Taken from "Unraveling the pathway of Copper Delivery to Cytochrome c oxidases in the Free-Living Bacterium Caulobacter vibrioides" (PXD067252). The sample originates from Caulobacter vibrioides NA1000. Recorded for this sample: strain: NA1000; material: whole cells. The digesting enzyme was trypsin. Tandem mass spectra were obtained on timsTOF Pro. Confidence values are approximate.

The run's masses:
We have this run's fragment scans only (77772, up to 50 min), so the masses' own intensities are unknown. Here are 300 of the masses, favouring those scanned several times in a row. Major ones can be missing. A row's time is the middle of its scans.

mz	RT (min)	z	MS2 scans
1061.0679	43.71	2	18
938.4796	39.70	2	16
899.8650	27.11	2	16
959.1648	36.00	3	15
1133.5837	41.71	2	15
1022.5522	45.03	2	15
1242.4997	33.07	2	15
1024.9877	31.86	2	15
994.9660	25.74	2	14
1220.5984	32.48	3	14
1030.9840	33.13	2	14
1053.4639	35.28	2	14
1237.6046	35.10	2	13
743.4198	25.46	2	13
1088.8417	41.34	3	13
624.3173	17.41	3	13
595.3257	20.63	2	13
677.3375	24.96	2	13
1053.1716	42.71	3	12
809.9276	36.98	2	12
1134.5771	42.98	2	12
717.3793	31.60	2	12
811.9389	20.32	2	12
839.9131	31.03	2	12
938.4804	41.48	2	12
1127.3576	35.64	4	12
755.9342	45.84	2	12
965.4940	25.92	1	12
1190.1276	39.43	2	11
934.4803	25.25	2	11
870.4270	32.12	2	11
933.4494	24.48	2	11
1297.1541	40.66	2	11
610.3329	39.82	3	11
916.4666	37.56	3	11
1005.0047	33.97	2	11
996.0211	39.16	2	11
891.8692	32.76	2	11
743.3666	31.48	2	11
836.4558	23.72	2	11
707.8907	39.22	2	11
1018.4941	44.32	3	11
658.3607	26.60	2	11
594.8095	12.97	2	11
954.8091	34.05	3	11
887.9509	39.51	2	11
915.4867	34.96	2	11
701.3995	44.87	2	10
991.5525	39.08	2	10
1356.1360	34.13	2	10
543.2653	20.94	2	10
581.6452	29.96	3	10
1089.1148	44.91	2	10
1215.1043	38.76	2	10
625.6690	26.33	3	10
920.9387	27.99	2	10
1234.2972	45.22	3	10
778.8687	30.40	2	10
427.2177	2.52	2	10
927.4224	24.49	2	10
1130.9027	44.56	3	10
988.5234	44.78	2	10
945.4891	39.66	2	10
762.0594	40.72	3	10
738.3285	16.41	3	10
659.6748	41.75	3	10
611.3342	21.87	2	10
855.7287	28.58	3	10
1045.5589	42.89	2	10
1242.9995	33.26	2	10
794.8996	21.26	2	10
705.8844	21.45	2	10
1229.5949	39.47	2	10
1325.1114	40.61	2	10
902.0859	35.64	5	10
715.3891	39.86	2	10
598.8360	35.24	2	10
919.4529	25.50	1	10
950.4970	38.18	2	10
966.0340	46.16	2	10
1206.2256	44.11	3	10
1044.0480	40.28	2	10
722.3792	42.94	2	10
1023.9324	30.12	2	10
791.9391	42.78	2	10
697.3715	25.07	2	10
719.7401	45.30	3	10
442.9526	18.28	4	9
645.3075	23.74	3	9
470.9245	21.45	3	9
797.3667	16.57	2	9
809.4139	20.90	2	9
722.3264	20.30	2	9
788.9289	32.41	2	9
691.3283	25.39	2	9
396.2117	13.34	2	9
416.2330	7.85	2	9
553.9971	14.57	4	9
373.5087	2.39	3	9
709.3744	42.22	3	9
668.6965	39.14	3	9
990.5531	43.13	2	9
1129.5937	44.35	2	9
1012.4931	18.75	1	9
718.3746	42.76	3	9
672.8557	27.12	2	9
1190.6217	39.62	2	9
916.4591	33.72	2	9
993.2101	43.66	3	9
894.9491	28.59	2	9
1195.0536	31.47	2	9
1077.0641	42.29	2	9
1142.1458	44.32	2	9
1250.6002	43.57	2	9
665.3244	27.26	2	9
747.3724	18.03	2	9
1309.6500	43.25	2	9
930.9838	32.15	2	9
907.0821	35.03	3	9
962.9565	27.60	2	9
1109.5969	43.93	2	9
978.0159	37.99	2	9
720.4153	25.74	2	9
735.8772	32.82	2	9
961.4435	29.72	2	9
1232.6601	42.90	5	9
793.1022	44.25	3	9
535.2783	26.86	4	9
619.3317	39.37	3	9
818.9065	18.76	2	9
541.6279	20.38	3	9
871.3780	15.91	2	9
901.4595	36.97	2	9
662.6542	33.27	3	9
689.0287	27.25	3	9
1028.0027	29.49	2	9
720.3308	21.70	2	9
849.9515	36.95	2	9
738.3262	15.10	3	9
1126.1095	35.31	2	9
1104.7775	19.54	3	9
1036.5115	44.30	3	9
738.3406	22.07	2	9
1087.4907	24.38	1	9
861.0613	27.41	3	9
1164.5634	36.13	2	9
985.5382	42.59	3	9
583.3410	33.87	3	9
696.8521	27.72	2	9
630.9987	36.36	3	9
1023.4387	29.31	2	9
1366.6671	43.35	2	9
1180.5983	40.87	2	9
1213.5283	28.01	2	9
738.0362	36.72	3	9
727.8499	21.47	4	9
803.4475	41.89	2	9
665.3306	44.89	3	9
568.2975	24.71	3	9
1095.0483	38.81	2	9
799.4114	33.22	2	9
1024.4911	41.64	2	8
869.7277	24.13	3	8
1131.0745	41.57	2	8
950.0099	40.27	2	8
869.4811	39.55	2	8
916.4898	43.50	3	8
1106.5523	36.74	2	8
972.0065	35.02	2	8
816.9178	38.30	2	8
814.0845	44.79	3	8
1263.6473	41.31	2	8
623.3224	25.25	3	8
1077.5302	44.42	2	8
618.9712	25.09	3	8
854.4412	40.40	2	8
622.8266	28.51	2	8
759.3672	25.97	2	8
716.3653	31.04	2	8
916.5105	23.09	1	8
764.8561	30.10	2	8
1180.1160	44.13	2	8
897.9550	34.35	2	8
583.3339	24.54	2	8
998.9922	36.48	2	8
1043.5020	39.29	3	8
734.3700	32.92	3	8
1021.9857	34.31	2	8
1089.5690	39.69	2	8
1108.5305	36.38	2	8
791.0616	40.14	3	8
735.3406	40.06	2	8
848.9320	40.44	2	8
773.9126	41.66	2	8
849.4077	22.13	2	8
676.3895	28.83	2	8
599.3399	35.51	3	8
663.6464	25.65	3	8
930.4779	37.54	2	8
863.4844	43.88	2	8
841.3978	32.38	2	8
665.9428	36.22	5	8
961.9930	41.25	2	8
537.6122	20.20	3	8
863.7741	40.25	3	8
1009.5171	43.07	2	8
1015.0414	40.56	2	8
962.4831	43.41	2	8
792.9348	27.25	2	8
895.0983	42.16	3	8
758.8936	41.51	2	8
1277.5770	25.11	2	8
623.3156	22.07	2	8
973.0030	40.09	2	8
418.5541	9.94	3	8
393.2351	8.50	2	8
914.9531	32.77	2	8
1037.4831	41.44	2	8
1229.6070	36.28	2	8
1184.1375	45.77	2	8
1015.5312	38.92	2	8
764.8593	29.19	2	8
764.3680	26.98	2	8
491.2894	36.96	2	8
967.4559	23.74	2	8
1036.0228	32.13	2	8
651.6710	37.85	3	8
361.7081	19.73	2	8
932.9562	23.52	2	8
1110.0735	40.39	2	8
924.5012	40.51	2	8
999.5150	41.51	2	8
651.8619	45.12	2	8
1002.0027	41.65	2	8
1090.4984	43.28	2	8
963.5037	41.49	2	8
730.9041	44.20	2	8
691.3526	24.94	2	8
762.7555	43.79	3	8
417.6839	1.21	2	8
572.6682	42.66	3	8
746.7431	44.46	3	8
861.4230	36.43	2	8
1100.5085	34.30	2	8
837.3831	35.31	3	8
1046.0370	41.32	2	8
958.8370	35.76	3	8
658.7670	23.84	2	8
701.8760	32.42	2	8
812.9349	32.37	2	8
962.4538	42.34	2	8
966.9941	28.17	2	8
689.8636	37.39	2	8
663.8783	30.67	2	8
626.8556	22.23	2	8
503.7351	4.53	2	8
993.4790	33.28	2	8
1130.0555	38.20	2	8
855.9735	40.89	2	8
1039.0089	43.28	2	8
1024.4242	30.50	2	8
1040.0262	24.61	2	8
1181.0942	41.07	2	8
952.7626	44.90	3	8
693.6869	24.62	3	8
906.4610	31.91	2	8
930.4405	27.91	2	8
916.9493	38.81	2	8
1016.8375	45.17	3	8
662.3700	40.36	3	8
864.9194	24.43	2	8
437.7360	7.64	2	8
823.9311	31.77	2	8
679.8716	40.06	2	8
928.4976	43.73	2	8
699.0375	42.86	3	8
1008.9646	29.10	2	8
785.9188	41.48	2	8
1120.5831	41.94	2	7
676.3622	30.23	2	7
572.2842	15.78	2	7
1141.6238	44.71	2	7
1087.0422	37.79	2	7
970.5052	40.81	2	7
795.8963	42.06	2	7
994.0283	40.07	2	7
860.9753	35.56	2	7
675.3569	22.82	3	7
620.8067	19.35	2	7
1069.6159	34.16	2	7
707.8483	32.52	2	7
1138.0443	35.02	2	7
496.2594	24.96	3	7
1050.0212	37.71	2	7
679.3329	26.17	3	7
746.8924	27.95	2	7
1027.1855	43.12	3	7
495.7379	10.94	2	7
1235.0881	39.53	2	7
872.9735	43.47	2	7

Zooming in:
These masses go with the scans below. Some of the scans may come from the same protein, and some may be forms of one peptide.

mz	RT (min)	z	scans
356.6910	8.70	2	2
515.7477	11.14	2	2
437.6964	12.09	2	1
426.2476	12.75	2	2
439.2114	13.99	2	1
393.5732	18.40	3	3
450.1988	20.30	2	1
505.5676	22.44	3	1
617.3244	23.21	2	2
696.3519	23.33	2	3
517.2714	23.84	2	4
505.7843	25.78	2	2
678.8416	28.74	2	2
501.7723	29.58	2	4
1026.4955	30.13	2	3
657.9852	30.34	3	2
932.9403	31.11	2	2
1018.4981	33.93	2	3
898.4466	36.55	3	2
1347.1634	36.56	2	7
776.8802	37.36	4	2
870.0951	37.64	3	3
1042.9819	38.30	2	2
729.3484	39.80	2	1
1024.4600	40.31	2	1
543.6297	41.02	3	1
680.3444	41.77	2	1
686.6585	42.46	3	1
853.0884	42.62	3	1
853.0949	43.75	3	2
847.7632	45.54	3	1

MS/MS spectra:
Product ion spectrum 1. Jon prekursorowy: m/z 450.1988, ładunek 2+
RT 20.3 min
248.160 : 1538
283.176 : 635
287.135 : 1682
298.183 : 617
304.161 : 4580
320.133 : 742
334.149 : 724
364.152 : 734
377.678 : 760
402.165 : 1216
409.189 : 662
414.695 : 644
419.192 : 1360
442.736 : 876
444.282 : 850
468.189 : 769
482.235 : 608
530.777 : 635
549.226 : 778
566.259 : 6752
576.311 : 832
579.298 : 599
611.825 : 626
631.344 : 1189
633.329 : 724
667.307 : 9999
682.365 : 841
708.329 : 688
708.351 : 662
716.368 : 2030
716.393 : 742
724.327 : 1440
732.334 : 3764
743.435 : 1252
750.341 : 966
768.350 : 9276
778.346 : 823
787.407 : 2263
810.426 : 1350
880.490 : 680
Sequence: MTTFDER
Est. probability: 99%
From: DUF1476 domain-containing protein (CCNA_02575, A0A0H3CAW0)
Assigned peaks: y(2)-NH3+ (287.135) | y(2)+ (304.161) | b(3)+ (334.149) | internal TFD (364.152) | y(3)-NH3+ (402.165) | y(3)+ (419.192) | y(4)-NH3+ (549.226) | y(4)+ (566.259) | y(5)+ (667.307) | y(6)-H2O+ (750.341) | y(6)+ (768.350)

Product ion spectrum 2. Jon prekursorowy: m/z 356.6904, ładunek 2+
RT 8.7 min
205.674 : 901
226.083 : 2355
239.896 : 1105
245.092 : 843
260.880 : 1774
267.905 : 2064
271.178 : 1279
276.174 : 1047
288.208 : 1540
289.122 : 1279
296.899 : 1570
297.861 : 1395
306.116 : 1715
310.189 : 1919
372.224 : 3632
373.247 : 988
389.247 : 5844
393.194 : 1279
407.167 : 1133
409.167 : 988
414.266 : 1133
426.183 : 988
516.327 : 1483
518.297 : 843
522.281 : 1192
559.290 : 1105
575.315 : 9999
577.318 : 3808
Sequence: unassigned

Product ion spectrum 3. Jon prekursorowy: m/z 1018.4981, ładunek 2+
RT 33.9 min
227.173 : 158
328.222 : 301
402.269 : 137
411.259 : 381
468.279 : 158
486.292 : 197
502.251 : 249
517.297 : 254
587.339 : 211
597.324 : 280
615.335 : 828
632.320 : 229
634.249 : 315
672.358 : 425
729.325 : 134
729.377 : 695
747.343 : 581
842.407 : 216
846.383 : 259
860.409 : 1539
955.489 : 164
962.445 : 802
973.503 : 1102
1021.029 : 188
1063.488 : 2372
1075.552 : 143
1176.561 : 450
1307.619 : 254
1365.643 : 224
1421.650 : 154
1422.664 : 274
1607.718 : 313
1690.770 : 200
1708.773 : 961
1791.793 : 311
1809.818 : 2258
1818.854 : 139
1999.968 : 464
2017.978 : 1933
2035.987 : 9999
Sequence: IITTGEGGMITTNDDDLAAK
Est. probability: 99%
From: GDP-perosamine synthase (per, Q9A9H3)
Assigned peaks: b(2)+ (227.173) | b(3)+ (328.222) | y(4)+ (402.269) | b(4)-H2O+ (411.259) | b(5)-H2O+ (468.279) | b(5)+ (486.292) | y(5)+ (517.297) | a(6)+ (587.339) | b(6)-H2O+ (597.324) | b(6)+ (615.335) | y(6)+ (632.320) | b(7)+ (672.358) | b(8)+ (729.377) | y(7)+ (747.343) | b(9)-H2O+ (842.407) | y(17)-NH3++ (846.383) | b(9)+ (860.409) | b(10)-H2O+ (955.489) | y(9)+ (962.445) | b(10)+ (973.503) | y(10)+ (1063.488) | y(11)+ (1176.561) | y(12)+ (1307.619) | y(14)+ (1421.650) | y(16)+ (1607.718) | y(17)-H2O+ (1690.770) | y(17)+ (1708.773) | y(18)-H2O+ (1791.793) | y(18)+ (1809.818) | b(18)+ (1818.854) | precursor+ (2035.987)

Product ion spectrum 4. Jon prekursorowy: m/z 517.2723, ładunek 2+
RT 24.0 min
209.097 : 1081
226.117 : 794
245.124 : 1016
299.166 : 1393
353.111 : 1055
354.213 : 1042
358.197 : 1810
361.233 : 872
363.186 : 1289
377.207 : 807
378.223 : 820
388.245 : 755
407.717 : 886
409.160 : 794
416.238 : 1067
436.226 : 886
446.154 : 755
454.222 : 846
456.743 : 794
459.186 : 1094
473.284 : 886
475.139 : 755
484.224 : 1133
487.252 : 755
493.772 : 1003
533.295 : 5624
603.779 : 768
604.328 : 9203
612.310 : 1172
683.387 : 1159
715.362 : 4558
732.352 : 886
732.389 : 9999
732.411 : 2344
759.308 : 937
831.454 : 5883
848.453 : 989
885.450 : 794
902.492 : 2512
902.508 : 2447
Sequence: MAVQAGLTDK
Est. probability: 99%
From: LysR-family transcriptional regulator (CCNA_03811, A0A0H3CCL0)
Assigned peaks: y(3)+ (363.186) | y(8)-NH3++ (407.717) | b(5)-NH3+ (484.224) | y(5)+ (533.295) | y(6)+ (604.328) | y(7)-NH3+ (715.362) | y(7)+ (732.389) | y(8)+ (831.454) | y(9)+ (902.492)

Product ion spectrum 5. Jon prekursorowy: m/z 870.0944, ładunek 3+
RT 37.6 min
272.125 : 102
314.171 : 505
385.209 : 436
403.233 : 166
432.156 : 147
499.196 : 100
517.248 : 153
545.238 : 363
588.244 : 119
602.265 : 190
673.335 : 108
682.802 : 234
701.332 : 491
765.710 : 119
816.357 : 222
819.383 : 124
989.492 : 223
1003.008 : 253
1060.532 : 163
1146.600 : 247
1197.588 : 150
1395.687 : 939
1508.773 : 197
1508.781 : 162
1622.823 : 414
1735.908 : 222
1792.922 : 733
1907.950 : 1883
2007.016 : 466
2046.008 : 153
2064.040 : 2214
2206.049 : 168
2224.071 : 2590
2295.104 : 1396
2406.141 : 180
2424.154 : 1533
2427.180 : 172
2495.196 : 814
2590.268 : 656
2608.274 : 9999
Sequence: IAEAC(cam)GVDGLNLPTHAGLTEADIDR
Est. probability: 99%
From: GDP-perosamine synthase (per, Q9A9H3)
Assigned peaks: internal AEA (272.125) | b(3)+ (314.171) | b(4)+ (385.209) | y(3)+ (403.233) | internal AEAC(cam) (432.156) | a(5)+ (517.248) | b(5)+ (545.238) | b(6)+ (602.265) | a(7)+ (673.335) | b(7)+ (701.332) | y(22)+++ (765.710) | b(8)+ (816.357) | y(7)+ (819.383) | y(9)+ (989.492) | y(10)+ (1060.532) | y(11)+ (1197.588) | y(13)+ (1395.687) | y(14)+ (1508.773) | y(15)+ (1622.823) | y(16)+ (1735.908) | y(17)+ (1792.922) | y(18)+ (1907.950) | y(19)+ (2007.016) | y(20)+ (2064.040) | b(22)+ (2206.049) | y(21)+ (2224.071) | y(22)+ (2295.104) | y(23)-H2O+ (2406.141) | y(23)+ (2424.154) | y(24)+ (2495.196) | precursor+ (2608.274)

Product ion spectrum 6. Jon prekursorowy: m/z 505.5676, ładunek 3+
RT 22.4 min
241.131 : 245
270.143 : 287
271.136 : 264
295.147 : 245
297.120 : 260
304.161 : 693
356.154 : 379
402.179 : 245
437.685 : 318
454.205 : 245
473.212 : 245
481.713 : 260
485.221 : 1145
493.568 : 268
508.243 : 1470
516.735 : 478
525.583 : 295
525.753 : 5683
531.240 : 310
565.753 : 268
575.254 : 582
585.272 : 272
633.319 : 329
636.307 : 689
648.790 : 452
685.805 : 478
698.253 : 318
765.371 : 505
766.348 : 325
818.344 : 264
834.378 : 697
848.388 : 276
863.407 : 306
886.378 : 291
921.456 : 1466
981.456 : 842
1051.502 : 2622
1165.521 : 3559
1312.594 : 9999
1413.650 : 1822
Sequence: TTFDEREQGFER
Est. probability: 99%
From: DUF1476 domain-containing protein (CCNA_02575, A0A0H3CAW0)
Assigned peaks: y(2)+ (304.161) | y(4)+ (508.243) | y(8)++ (525.753) | y(5)+ (636.307) | y(7)+ (921.456) | y(9)+ (1165.521) | y(10)+ (1312.594) | y(11)+ (1413.650)

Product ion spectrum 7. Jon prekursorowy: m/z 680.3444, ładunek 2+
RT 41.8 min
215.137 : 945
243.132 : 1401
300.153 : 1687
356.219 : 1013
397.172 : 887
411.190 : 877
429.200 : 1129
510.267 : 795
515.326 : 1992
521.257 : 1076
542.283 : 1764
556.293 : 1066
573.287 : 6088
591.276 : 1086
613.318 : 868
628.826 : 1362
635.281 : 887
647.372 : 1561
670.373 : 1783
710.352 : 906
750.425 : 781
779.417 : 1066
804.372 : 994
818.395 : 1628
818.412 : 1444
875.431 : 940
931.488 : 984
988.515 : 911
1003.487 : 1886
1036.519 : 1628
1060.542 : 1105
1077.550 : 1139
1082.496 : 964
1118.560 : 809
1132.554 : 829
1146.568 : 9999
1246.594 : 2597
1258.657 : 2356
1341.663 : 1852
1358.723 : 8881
Sequence: IELMM(ox)LAGFYR
Est. probability: 60%
Could also be: IELM(ox)MLAGFYR, probability 30%
Positional isomers that this scan does not fully resolve.
From: Carboxymuconolactone decarboxylase (CCNA_02229, A0A0H3C9B1)
Assigned peaks (top candidate): a(2)+ (215.137) | b(2)+ (243.132) | b(3)+ (356.219) | y(5)+ (613.318) | b(7)+ (818.412) | b(8)+ (875.431) | y(10)+ (1246.594)

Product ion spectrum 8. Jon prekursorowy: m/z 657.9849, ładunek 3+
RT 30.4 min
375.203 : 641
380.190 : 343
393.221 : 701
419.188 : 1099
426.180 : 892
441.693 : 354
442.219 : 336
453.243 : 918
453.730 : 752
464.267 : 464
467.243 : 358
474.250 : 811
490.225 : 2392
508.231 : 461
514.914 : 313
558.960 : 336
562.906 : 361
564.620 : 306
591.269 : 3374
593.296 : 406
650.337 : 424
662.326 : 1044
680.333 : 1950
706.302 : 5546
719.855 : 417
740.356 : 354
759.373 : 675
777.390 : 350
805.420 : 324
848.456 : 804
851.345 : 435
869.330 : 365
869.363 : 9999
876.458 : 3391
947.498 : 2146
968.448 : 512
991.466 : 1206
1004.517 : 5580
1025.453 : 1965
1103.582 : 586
Sequence: AALHAESPVAGVYDTAEDR
Est. probability: 99%
From: HerA helicase-related ATPase (CCNA_00088, A0A0H3C2P9)
Assigned peaks: b(8)-H2O++ (380.190) | b(4)+ (393.221) | y(3)+ (419.188) | y(7)-H2O++ (426.180) | b(5)+ (464.267) | b(10)++ (474.250) | y(4)+ (490.225) | y(5)+ (591.269) | b(6)+ (593.296) | b(7)-H2O+ (662.326) | b(7)+ (680.333) | y(6)+ (706.302) | b(8)-H2O+ (759.373) | b(8)+ (777.390) | y(7)-H2O+ (851.345) | y(7)+ (869.363) | b(9)+ (876.458) | b(10)+ (947.498) | b(11)+ (1004.517) | y(9)+ (1025.453) | b(12)+ (1103.582)

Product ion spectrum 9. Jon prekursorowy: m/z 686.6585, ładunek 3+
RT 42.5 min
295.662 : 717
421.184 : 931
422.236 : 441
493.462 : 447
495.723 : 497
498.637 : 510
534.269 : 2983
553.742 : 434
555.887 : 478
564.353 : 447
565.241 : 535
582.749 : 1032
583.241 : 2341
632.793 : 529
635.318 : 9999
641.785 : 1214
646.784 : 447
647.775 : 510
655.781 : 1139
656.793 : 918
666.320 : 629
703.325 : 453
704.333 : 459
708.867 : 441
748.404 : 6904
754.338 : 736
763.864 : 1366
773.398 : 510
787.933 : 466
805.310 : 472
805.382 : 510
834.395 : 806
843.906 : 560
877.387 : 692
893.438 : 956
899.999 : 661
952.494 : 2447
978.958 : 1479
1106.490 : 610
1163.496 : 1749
Sequence: TGDVGRFDEEGFLTLMDR
Est. probability: 90%
From: Long-chain-fatty-acid--CoA ligase (CCNA_03292, A0A0H3CCX6)
Assigned peaks: y(3)+ (421.184) | y(4)+ (534.269) | b(10)++ (553.742) | y(5)+ (635.318) | b(12)-H2O++ (646.784) | b(12)++ (655.781) | b(13)-H2O++ (703.325) | y(6)+ (748.404) | b(14)-NH3++ (754.338) | y(14)-H2O++ (834.395) | y(8)+ (952.494) | y(17)++ (978.958) | b(10)+ (1106.490) | b(11)+ (1163.496)

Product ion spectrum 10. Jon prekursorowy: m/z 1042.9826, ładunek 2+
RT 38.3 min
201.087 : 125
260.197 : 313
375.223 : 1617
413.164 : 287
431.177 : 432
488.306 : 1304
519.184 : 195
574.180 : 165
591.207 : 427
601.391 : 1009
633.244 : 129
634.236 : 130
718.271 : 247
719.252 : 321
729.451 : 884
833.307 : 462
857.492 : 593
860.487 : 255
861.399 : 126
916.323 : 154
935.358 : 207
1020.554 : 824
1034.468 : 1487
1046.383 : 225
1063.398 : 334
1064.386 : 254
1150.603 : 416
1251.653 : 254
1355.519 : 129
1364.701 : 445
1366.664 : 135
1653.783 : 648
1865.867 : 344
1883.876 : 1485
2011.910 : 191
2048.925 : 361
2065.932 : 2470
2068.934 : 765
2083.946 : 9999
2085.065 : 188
Sequence: unassigned

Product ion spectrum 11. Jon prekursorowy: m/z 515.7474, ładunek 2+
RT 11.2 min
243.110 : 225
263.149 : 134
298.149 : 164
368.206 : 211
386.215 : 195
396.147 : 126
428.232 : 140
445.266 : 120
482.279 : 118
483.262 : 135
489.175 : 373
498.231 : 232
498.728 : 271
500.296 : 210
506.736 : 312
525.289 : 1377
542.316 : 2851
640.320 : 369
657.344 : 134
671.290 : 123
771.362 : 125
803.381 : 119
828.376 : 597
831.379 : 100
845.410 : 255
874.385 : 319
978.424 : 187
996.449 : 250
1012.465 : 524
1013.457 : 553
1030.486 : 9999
Sequence: GQGMDPNRR
Est. probability: 99%
From: GDP-perosamine synthase (per, Q9A9H3)
Assigned peaks: b(3)+ (243.110) | y(4)-NH3++ (263.149) | internal PNR (368.206) | y(3)-NH3+ (428.232) | y(3)+ (445.266) | b(5)+ (489.175) | precursor-H2O++ (506.736) | y(4)-NH3+ (525.289) | y(4)+ (542.316) | y(5)-NH3+ (640.320) | y(5)+ (657.344) | y(6)-NH3+ (771.362) | y(7)-NH3+ (828.376) | y(7)+ (845.410) | precursor+ (1030.486)

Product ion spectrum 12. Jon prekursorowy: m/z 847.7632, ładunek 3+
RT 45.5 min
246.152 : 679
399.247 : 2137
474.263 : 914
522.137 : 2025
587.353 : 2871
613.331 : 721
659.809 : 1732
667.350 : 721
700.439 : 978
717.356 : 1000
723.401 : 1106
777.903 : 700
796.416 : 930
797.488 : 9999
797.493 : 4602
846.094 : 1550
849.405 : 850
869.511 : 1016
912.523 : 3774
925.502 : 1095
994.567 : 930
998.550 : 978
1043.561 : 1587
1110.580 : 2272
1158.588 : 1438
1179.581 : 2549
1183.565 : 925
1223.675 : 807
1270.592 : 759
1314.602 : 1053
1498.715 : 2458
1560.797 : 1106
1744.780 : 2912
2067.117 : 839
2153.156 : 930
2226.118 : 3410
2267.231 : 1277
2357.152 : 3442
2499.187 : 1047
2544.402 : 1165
Sequence: AIMPVHLYGQIC(cam)DMDPILEVAR
Est. probability: 99%
From: GDP-perosamine synthase (per, Q9A9H3)
Assigned peaks: y(2)+ (246.152) | y(7)++ (399.247) | y(4)+ (474.263) | internal C(cam)DMD (522.137) | y(5)+ (587.353) | y(11)++ (659.809) | y(6)+ (700.439) | y(7)+ (797.488) | y(8)+ (912.523) | b(8)+ (925.502) | y(9)+ (1043.561) | b(10)+ (1110.580) | y(10)+ (1158.588) | b(11)+ (1223.675) | b(13)+ (1498.715) | b(15)+ (1744.780) | y(19)+ (2226.118) | y(20)+ (2357.152)

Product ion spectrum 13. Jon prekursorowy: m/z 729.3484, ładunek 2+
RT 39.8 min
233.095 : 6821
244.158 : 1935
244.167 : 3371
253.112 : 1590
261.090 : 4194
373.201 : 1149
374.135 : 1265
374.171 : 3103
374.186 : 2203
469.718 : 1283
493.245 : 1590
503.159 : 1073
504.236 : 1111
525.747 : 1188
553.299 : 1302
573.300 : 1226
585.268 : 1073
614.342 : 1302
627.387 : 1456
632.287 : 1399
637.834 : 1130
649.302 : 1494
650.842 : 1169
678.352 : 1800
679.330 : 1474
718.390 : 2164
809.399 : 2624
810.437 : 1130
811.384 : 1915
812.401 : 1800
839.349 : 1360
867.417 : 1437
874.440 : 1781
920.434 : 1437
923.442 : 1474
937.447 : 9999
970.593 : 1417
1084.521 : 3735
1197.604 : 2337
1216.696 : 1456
Sequence: MEIFQMSM(ox)LSPK
Est. probability: 98%
From: ATP-dependent transporter SufC (sufC, A0A0H3C8K7)
Assigned peaks: a(2)+ (233.095) | y(2)+ (244.167) | b(2)+ (261.090) | b(3)+ (374.171) | y(5)-H2O+ (573.300) | b(5)+ (649.302) | y(6)+ (678.352) | y(7)+ (809.399) | y(8)-NH3+ (920.434) | y(8)+ (937.447) | y(9)+ (1084.521) | y(10)+ (1197.604)

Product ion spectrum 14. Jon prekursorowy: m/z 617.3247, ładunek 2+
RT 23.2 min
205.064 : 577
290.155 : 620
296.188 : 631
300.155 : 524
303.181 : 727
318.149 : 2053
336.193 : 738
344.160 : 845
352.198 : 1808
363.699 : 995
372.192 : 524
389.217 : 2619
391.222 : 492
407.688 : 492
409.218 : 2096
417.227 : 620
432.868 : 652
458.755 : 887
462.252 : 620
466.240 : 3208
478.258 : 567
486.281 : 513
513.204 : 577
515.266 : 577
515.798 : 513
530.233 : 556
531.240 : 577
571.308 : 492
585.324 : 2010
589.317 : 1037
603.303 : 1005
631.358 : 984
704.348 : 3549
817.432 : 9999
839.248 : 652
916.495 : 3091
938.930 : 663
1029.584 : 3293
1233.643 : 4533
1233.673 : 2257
Sequence: GM(ox)LVITHYQR
Est. probability: 99%
From: ATP-dependent transporter SufC (sufC, A0A0H3C8K7)
Assigned peaks: b(2)+ (205.064) | a(3)+ (290.155) | y(2)+ (303.181) | b(3)+ (318.149) | y(5)-NH3++ (344.160) | internal ITH (352.198) | y(6)++ (409.218) | y(7)++ (458.755) | y(3)+ (466.240) | internal THYQ (530.233) | precursor-CH4SO++ (585.324) | y(4)+ (603.303) | b(6)+ (631.358) | y(5)+ (704.348) | y(6)+ (817.432) | y(7)+ (916.495) | y(8)+ (1029.584) | precursor+ (1233.643)

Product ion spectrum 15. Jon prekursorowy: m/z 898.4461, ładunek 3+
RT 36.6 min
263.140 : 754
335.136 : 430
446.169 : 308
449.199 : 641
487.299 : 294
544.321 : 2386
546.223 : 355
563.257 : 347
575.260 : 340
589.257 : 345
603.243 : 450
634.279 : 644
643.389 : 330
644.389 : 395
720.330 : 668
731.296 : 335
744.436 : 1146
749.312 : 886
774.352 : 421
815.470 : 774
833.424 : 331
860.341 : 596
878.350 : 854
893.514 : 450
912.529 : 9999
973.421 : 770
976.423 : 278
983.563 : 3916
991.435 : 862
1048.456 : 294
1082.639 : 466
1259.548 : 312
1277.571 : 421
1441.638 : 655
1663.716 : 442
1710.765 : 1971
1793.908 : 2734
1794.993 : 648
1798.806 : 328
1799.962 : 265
Sequence: YVADNADEIGTQYGNVAPATVGAIQR
Est. probability: 99%
From: HerA helicase-related ATPase (CCNA_00088, A0A0H3C2P9)
Assigned peaks: b(2)+ (263.140) | internal YGN (335.136) | b(4)+ (449.199) | y(4)+ (487.299) | y(5)+ (544.321) | b(5)-NH3+ (546.223) | b(6)+ (634.279) | y(6)+ (643.389) | b(7)-H2O+ (731.296) | y(7)+ (744.436) | b(7)+ (749.312) | y(8)+ (815.470) | b(8)-H2O+ (860.341) | b(8)+ (878.350) | y(9)+ (912.529) | b(9)-H2O+ (973.421) | y(10)+ (983.563) | b(9)+ (991.435) | b(10)+ (1048.456) | y(11)+ (1082.639) | b(12)-H2O+ (1259.548) | b(12)+ (1277.571) | b(16)+ (1710.765)

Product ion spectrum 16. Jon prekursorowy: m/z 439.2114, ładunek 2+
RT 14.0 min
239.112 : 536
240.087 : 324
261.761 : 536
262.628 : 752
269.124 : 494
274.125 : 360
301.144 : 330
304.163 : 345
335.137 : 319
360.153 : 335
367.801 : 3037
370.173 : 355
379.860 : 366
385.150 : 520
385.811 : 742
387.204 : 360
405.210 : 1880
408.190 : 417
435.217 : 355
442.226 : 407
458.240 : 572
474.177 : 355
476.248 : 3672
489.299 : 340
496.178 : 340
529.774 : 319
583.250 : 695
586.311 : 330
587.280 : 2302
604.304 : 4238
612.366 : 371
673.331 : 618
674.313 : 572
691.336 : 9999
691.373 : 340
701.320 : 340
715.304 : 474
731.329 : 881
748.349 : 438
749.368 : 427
Sequence: WSQATER
Est. probability: 99%
From: Protein-methionine-sulfoxide reductase catalytic subunit MsrP (msrP, Q9A4T2)
Assigned peaks: y(2)+ (304.163) | b(3)-NH3+ (385.150) | y(3)-H2O+ (387.204) | y(3)+ (405.210) | y(4)-H2O+ (458.240) | y(4)+ (476.248) | y(5)-NH3+ (587.280) | y(5)+ (604.304) | y(6)-H2O+ (673.331) | y(6)-NH3+ (674.313) | y(6)+ (691.336)

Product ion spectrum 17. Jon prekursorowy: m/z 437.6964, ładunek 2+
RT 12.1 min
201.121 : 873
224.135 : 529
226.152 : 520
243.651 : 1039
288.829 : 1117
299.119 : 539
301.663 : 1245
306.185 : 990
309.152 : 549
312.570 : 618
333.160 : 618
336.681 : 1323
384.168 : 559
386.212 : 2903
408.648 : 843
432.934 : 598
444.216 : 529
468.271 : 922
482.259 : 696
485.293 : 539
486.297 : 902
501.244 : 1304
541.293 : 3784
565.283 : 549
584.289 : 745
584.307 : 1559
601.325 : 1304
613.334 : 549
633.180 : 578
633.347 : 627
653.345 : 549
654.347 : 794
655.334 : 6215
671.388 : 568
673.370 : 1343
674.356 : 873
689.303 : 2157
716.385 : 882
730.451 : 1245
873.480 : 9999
Relative to scan 11, this peptide measures about 156.10 Da lighter. Moved by the same mass: that scan's y(4)+ to 386.212 (y(3)+ here), y(5)+ to 501.244 (y(4)+ here), y(7)+ to 689.303 (y(6)+ here).
Sequence: GQGMDPNR
Est. probability: 90%
From: GDP-perosamine synthase (per, Q9A9H3)
Assigned peaks: y(3)+ (386.212) | y(4)+ (501.244) | y(6)+ (689.303)

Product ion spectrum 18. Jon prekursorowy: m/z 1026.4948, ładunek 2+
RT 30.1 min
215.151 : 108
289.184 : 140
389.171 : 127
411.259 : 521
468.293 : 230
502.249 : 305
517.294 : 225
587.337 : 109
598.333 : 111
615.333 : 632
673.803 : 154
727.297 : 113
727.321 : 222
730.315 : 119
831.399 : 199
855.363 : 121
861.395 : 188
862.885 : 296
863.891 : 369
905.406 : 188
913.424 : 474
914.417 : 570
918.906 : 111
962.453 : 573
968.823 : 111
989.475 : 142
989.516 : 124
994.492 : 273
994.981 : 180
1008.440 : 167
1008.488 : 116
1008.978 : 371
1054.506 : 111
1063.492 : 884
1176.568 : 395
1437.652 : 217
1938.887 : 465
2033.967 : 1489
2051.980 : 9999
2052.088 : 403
Against scan 3, this peptide measures about 15.99 Da heavier. Shared peaks include that scan's b(6)+, y(5)+, y(9)+, y(10)+ and y(11)+. Shifted by that mass: scan 3's b(10)+ to 989.516, y(14)+ to 1437.652.
Sequence: IITTGEGGM(ox)ITTNDDDLAAK
Est. probability: 99%
From: GDP-perosamine synthase (per, Q9A9H3)
Assigned peaks: y(3)+ (289.184) | b(4)-H2O+ (411.259) | y(5)+ (517.294) | a(6)+ (587.337) | b(6)+ (615.333) | y(7)-NH3+ (730.315) | y(8)+ (861.395) | y(17)++ (862.885) | y(18)++ (913.424) | y(9)+ (962.453) | b(10)+ (989.516) | precursor-CH4SO++ (994.492) | y(10)+ (1063.492) | y(11)+ (1176.568) | y(14)+ (1437.652) | y(19)+ (1938.887) | precursor+ (2051.980)

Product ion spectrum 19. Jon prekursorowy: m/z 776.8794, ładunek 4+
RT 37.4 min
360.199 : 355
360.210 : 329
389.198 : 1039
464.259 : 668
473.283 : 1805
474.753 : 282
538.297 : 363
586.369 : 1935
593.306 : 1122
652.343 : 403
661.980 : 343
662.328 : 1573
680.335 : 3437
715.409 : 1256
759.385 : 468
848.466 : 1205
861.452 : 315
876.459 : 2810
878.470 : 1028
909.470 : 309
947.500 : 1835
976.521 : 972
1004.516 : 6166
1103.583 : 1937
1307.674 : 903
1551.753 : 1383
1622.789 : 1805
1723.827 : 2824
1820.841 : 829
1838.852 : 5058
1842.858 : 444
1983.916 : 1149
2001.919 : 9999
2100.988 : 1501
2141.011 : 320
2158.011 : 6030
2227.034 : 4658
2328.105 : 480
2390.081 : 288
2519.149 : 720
Compared with scan 8, the neutral mass is about 1132.56 Da heavier. The peaks in common include that scan's b(5)+, b(6)+, b(7)+, b(9)+, b(10)+, b(11)+ and b(12)+. Shifted by that mass: that scan's y(3)+ to 1551.753 (y(13)+ here), y(4)+ to 1622.789 (y(14)+ here), y(5)+ to 1723.827 (y(15)+ here), y(6)+ to 1838.852 (y(16)+ here), y(7)+ to 2001.919 (y(17)+ here).
Sequence: AALHAESPVAGVYDTAEDRDSAYEILQGR
Est. probability: 99%
From: HerA helicase-related ATPase (CCNA_00088, A0A0H3C2P9)
Assigned peaks: y(3)+ (360.199) | b(8)++ (389.198) | b(5)+ (464.259) | y(4)+ (473.283) | y(5)+ (586.369) | b(6)+ (593.306) | a(7)+ (652.343) | b(7)-H2O+ (662.328) | b(7)+ (680.335) | y(6)+ (715.409) | b(8)-H2O+ (759.385) | a(9)+ (848.466) | y(7)-NH3+ (861.452) | b(9)+ (876.459) | y(7)+ (878.470) | b(10)+ (947.500) | a(11)+ (976.521) | b(11)+ (1004.516) | b(12)+ (1103.583) | y(11)+ (1307.674) | y(13)+ (1551.753) | y(14)+ (1622.789) | y(15)+ (1723.827) | y(16)-H2O+ (1820.841) | y(16)+ (1838.852) | y(17)-H2O+ (1983.916) | y(17)+ (2001.919) | y(18)+ (2100.988) | y(19)+ (2158.011) | b(22)+ (2227.034) | y(21)+ (2328.105) | b(23)+ (2390.081) | b(24)+ (2519.149)

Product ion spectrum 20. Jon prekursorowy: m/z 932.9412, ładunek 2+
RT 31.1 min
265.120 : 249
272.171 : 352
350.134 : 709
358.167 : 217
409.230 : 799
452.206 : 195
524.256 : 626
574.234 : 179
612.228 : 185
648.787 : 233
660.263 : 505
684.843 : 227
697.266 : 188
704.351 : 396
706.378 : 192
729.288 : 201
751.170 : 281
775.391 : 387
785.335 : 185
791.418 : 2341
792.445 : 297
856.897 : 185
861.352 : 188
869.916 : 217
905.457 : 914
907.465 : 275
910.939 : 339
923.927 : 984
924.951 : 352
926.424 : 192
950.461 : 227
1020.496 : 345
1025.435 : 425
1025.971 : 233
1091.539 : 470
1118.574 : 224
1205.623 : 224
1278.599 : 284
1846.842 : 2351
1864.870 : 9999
Sequence: EYGFYSNVNPAVDHPR
Est. probability: 99%
From: Protein-methionine-sulfoxide reductase catalytic subunit MsrP (msrP, Q9A4T2)
Assigned peaks: a(2)+ (265.120) | y(2)+ (272.171) | b(3)+ (350.134) | y(3)+ (409.230) | y(4)+ (524.256) | b(5)+ (660.263) | y(12)++ (684.843) | b(6)-H2O+ (729.288) | y(7)+ (791.418) | b(7)+ (861.352) | y(8)+ (905.457) | precursor-H2O++ (923.927) | y(10)+ (1118.574) | y(11)+ (1205.623) | precursor+ (1864.870)

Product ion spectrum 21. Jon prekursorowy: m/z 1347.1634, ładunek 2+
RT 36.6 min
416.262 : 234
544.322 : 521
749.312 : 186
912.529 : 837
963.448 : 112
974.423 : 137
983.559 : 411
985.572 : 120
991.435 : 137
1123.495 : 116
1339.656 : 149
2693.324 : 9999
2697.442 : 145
Same neutral mass as scan 15, in a different charge state and at about the same time. Shared peaks include scan 15's b(7)+, b(9)+, y(5)+, y(9)+ and y(10)+.
Sequence: YVADNADEIGTQYGNVAPATVGAIQR
Est. probability: 60%
From: HerA helicase-related ATPase (CCNA_00088, A0A0H3C2P9), if the peptide is right
Assigned peaks: y(3)+ (416.262) | y(5)+ (544.322) | b(7)+ (749.312) | y(9)+ (912.529) | a(9)+ (963.448) | y(10)+ (983.559) | b(9)+ (991.435) | precursor+ (2693.324)

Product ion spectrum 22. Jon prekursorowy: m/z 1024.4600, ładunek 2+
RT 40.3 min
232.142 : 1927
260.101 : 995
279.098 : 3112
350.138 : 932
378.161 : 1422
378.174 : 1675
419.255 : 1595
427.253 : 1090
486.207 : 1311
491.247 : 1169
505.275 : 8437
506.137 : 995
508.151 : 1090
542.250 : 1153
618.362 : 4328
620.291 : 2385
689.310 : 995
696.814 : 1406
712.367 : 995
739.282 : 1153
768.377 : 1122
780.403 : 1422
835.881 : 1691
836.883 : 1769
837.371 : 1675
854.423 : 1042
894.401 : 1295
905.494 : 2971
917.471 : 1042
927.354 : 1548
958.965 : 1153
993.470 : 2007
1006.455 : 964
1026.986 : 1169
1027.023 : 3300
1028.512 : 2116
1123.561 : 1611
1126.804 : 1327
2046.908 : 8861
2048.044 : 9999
Sequence: DYVLEC(cam)M(ox)DTTWISSVGR
Est. probability: 99%
From: GDP-perosamine synthase (per, Q9A9H3)
Assigned peaks: y(2)+ (232.142) | b(2)+ (279.098) | b(3)+ (378.161) | b(4)+ (491.247) | y(5)+ (505.275) | y(6)+ (618.362) | b(5)+ (620.291) | y(14)++ (835.881) | y(8)+ (905.494) | b(7)+ (927.354)

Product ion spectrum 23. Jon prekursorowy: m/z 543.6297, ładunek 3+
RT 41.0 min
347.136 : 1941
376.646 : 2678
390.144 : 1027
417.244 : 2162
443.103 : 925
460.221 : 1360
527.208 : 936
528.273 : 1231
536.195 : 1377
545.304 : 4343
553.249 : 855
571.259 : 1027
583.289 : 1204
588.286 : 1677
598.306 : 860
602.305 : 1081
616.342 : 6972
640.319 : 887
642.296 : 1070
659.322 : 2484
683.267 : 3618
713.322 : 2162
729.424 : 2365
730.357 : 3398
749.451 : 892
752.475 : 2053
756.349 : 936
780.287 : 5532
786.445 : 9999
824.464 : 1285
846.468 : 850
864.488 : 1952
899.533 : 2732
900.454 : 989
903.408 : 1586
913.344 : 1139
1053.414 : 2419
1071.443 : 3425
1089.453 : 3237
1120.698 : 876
Sequence: MTNIQAAIGLAQLER
Est. probability: 99%
From: GDP-perosamine synthase (per, Q9A9H3)
Assigned peaks: b(3)+ (347.136) | y(3)+ (417.244) | b(4)+ (460.221) | y(4)-NH3+ (528.273) | y(4)+ (545.304) | b(5)-NH3+ (571.259) | b(5)+ (588.286) | y(5)+ (616.342) | b(6)-NH3+ (642.296) | b(6)+ (659.322) | b(7)-NH3+ (713.322) | y(6)+ (729.424) | b(7)+ (730.357) | y(7)+ (786.445) | y(8)+ (899.533) | b(9)+ (900.454)

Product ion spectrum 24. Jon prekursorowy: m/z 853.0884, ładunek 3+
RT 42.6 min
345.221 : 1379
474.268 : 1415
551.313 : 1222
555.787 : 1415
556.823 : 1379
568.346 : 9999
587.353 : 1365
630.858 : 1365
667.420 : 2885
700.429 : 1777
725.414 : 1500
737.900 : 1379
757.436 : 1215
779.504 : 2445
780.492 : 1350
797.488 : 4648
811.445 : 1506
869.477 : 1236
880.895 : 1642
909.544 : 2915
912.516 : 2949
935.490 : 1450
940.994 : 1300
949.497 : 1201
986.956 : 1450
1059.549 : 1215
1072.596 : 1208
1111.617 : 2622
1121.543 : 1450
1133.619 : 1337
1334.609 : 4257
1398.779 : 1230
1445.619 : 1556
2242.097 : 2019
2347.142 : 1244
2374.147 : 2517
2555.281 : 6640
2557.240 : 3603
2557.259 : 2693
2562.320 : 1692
Relative to scan 12, the neutral mass is about 15.98 Da heavier. Recurring here: scan 12's y(4)+, y(5)+, y(6)+, y(7)+ and y(8)+. Shifted by that mass: that scan's y(9)+ to 1059.549, y(19)+ to 2242.097.
Sequence: AIMPVHLYGQIC(cam)DM(ox)DPILEVAR
Est. probability: 90%
From: GDP-perosamine synthase (per, Q9A9H3)
Assigned peaks: y(3)+ (345.221) | y(4)+ (474.268) | b(10)++ (555.787) | y(5)+ (587.353) | y(6)+ (700.429) | y(7)+ (797.488) | b(15)++ (880.895) | y(8)+ (912.516) | y(9)+ (1059.549) | y(19)++ (1121.543) | y(11)+ (1334.609) | y(19)+ (2242.097) | precursor+ (2557.259)

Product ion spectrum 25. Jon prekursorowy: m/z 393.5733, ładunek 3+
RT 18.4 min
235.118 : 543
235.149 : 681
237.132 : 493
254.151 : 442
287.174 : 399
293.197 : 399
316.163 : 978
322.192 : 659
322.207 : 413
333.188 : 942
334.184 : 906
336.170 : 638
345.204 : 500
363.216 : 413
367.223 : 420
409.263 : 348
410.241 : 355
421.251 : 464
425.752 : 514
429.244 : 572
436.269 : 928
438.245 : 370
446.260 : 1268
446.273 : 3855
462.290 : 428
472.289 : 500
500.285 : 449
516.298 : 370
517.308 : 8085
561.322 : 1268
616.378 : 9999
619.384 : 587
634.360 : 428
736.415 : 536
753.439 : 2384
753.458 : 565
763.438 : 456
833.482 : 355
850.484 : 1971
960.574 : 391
Sequence: VTKPHVALTGR
Est. probability: 99%
From: GDP-perosamine synthase (per, Q9A9H3)
Assigned peaks: internal PH (235.118) | y(3)-NH3+ (316.163) | y(3)+ (333.188) | internal KPH (363.216) | b(7)++ (367.223) | y(8)++ (425.752) | y(4)-NH3+ (429.244) | y(4)+ (446.273) | y(5)-NH3+ (500.285) | y(5)+ (517.308) | y(6)+ (616.378) | y(7)-NH3+ (736.415) | y(7)+ (753.439) | y(8)+ (850.484) | y(9)-H2O+ (960.574)

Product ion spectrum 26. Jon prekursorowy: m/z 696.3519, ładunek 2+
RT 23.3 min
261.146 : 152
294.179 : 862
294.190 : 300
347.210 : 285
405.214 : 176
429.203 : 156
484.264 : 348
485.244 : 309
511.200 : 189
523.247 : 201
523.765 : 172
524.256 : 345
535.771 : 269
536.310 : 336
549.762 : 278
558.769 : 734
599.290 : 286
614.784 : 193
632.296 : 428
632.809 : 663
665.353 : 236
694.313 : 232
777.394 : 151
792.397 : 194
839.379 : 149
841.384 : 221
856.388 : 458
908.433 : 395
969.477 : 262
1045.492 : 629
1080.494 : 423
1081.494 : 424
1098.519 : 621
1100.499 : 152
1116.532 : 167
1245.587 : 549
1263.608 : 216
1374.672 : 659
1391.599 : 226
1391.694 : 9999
Sequence: KFAHDQELEFK
Est. probability: 99%
From: DUF1476 domain-containing protein (CCNA_02575, A0A0H3CAW0)
Assigned peaks: y(2)+ (294.179) | b(3)+ (347.210) | y(3)-H2O+ (405.214) | b(4)+ (484.264) | b(8)++ (485.244) | y(8)++ (523.247) | y(4)+ (536.310) | b(9)++ (549.762) | y(9)++ (558.769) | b(5)+ (599.290) | b(10)-NH3++ (614.784) | y(10)++ (632.296) | y(5)+ (665.353) | b(7)-NH3+ (839.379) | b(7)+ (856.388) | y(7)+ (908.433) | b(8)+ (969.477) | y(8)+ (1045.492) | b(9)-H2O+ (1080.494) | b(9)-NH3+ (1081.494) | b(9)+ (1098.519) | y(9)+ (1116.532) | b(10)+ (1245.587) | y(10)+ (1263.608) | precursor+ (1391.694)

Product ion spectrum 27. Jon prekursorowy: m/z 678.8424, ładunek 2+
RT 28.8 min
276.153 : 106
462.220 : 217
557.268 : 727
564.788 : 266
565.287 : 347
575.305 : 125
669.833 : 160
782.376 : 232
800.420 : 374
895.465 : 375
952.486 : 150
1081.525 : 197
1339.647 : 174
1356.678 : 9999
Sequence: unassigned

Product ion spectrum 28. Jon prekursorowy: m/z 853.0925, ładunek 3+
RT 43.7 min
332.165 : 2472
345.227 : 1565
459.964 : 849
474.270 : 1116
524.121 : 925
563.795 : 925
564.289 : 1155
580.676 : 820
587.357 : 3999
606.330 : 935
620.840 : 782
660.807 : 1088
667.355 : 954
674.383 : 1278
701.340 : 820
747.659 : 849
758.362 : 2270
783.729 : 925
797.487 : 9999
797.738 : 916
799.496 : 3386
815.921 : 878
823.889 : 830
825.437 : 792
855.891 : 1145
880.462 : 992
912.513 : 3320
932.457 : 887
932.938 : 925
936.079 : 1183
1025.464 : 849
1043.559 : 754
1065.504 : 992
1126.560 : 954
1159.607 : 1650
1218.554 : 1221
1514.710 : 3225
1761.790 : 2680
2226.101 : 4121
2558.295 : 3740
Same precursor as scan 24. A modification may sit on another residue here, which would move the fragments between the two sites. The peaks in common include that scan's y(3)+, y(4)+, y(5)+, y(7)+ and y(8)+.
Sequence: AIM(ox)PVHLYGQIC(cam)DMDPILEVAR
Est. probability: 90%
From: GDP-perosamine synthase (per, Q9A9H3)
Assigned peaks: b(3)+ (332.165) | y(3)+ (345.227) | y(4)+ (474.270) | b(10)++ (563.795) | y(5)+ (587.357) | internal PVHLYG (667.355) | y(7)+ (797.487) | y(8)+ (912.513) | y(9)+ (1043.559) | b(10)+ (1126.560) | b(13)+ (1514.710) | y(19)+ (2226.101)

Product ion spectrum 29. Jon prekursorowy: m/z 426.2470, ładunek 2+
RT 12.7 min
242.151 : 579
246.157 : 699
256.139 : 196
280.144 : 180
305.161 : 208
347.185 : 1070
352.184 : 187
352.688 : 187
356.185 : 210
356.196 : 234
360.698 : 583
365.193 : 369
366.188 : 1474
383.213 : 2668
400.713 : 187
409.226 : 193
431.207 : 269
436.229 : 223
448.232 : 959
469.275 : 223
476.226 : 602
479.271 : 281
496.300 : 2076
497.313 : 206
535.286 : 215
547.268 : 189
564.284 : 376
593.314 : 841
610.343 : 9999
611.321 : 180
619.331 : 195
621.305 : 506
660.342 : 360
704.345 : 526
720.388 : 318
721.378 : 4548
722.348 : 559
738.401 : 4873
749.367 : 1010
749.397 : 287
Sequence: IQNLHAR
Est. probability: 99%
From: ATP-dependent transporter SufC (sufC, A0A0H3C8K7)
Assigned peaks: b(2)+ (242.151) | y(2)+ (246.157) | b(3)+ (356.196) | internal NLH (365.193) | y(3)-NH3+ (366.188) | y(3)+ (383.213) | internal NLHA (436.229) | b(4)+ (469.275) | y(4)-NH3+ (479.271) | y(4)+ (496.300) | y(5)-NH3+ (593.314) | y(5)+ (610.343) | b(6)-NH3+ (660.342) | y(6)-NH3+ (721.378) | y(6)+ (738.401)

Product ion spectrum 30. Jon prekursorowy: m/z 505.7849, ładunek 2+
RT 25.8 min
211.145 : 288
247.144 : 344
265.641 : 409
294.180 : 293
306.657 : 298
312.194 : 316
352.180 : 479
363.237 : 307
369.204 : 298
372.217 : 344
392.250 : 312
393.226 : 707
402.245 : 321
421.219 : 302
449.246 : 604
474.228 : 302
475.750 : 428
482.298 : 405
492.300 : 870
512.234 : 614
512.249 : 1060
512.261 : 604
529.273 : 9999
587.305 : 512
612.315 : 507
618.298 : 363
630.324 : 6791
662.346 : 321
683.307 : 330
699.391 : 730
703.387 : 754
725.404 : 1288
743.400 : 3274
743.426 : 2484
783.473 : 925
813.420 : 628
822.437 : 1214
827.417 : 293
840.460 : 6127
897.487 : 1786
Sequence: LGPLTPQER
Est. probability: 99%
From: HerA helicase-related ATPase (CCNA_00088, A0A0H3C2P9)
Assigned peaks: internal PL (211.145) | internal PLT-H2O (294.180) | y(5)-H2O++ (306.657) | internal PLT (312.194) | b(4)-H2O+ (363.237) | y(8)++ (449.246) | b(5)+ (482.298) | y(4)-NH3+ (512.249) | y(4)+ (529.273) | y(5)-H2O+ (612.315) | y(5)+ (630.324) | y(6)-H2O+ (725.404) | y(6)+ (743.400) | y(7)-H2O+ (822.437) | y(7)+ (840.460) | y(8)+ (897.487)

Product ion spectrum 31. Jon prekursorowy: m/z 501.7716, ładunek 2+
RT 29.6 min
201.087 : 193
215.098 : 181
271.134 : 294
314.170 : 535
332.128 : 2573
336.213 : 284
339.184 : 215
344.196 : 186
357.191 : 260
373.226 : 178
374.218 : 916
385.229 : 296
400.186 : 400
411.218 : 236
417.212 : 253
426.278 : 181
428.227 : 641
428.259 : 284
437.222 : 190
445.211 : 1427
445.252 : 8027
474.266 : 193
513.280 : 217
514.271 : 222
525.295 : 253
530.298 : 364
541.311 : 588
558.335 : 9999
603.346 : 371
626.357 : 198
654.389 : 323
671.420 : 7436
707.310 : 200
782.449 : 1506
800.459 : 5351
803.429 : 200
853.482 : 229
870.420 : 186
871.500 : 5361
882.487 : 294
Sequence: MAELLAQAR
Est. probability: 99%
From: DUF1476 domain-containing protein (CCNA_02575, A0A0H3CAW0)
Assigned peaks: internal AE (201.087) | internal AEL (314.170) | b(3)+ (332.128) | y(6)++ (336.213) | y(3)-NH3+ (357.191) | y(3)+ (374.218) | y(4)-NH3+ (428.227) | b(4)+ (445.211) | y(4)+ (445.252) | y(5)-NH3+ (541.311) | y(5)+ (558.335) | y(6)-NH3+ (654.389) | y(6)+ (671.420) | y(7)-H2O+ (782.449) | y(7)+ (800.459) | y(8)-H2O+ (853.482) | y(8)+ (871.500)

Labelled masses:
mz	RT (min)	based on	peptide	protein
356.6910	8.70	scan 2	not assigned	-
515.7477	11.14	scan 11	GQGMDPNRR	per
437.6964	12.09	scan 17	GQGMDPNR	per
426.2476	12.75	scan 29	IQNLHAR	sufC
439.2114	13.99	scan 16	WSQATER	msrP
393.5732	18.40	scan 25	VTKPHVALTGR	per
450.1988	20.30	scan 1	MTTFDER	DUF1476 domain-containing protein (A0A0H3CAW0)
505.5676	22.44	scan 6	TTFDEREQGFER	DUF1476 domain-containing protein (A0A0H3CAW0)
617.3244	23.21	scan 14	GM(ox)LVITHYQR	sufC
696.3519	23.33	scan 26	KFAHDQELEFK	DUF1476 domain-containing protein (A0A0H3CAW0)
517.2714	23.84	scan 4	MAVQAGLTDK	LysR-family transcriptional regulator (A0A0H3CCL0)
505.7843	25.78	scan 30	LGPLTPQER	HerA helicase-related ATPase (A0A0H3C2P9)
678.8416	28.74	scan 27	not assigned	-
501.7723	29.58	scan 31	MAELLAQAR	DUF1476 domain-containing protein (A0A0H3CAW0)
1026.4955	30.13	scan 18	IITTGEGGM(ox)ITTNDDDLAAK	per
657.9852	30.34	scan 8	AALHAESPVAGVYDTAEDR	HerA helicase-related ATPase (A0A0H3C2P9)
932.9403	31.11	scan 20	EYGFYSNVNPAVDHPR	msrP
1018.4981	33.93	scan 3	IITTGEGGMITTNDDDLAAK	per
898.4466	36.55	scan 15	YVADNADEIGTQYGNVAPATVGAIQR	HerA helicase-related ATPase (A0A0H3C2P9)
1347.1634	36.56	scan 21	YVADNADEIGTQYGNVAPATVGAIQR (uncertain)	HerA helicase-related ATPase (A0A0H3C2P9), if the peptide is right
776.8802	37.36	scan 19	AALHAESPVAGVYDTAEDRDSAYEILQGR	HerA helicase-related ATPase (A0A0H3C2P9)
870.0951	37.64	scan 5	IAEAC(cam)GVDGLNLPTHAGLTEADIDR	per
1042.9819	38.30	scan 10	not assigned	-
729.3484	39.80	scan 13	MEIFQMSM(ox)LSPK	sufC
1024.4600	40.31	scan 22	DYVLEC(cam)M(ox)DTTWISSVGR	per
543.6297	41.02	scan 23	MTNIQAAIGLAQLER	per
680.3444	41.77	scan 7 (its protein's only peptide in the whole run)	IELMM(ox)LAGFYR (site uncertain)	Carboxymuconolactone decarboxylase (A0A0H3C9B1) (rests on one peptide)
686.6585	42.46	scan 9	TGDVGRFDEEGFLTLMDR	Long-chain-fatty-acid--CoA ligase (A0A0H3CCX6)
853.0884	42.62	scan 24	AIMPVHLYGQIC(cam)DM(ox)DPILEVAR	per
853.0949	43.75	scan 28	AIM(ox)PVHLYGQIC(cam)DMDPILEVAR	per
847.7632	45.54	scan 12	AIMPVHLYGQIC(cam)DMDPILEVAR	per

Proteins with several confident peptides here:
- Scans 1, 6, 26 and 31: 4 peptides of DUF1476 domain-containing protein (CCNA_02575, A0A0H3CAW0). These scans cover residues 1-24 and 90-98 of its 104 residues.
- Scans 3, 5, 11, 12, 17, 18, 22, 23, 24, 25 and 28: 8 peptides of GDP-perosamine synthase (per, Q9A9H3). These scans cover residues 20-36, 127-148, 187-206, 212-220, 232-246, 272-282 and 337-361 of its 371 residues.
- Scans 8, 15, 19 and 30: 4 peptides of HerA helicase-related ATPase (CCNA_00088, A0A0H3C2P9). These scans cover residues 163-188 and 390-427 of its 514 residues. Scan 21 may belong here too.
- Scans 13, 14 and 29: 3 peptides of ATP-dependent transporter SufC (sufC, A0A0H3C8K7). These scans cover residues 4-10, 154-165 and 197-206 of its 249 residues.
- Scans 16 and 20: 2 peptides of Protein-methionine-sulfoxide reductase catalytic subunit MsrP (msrP, Q9A4T2). These scans cover residues 251-273 of its 306 residues.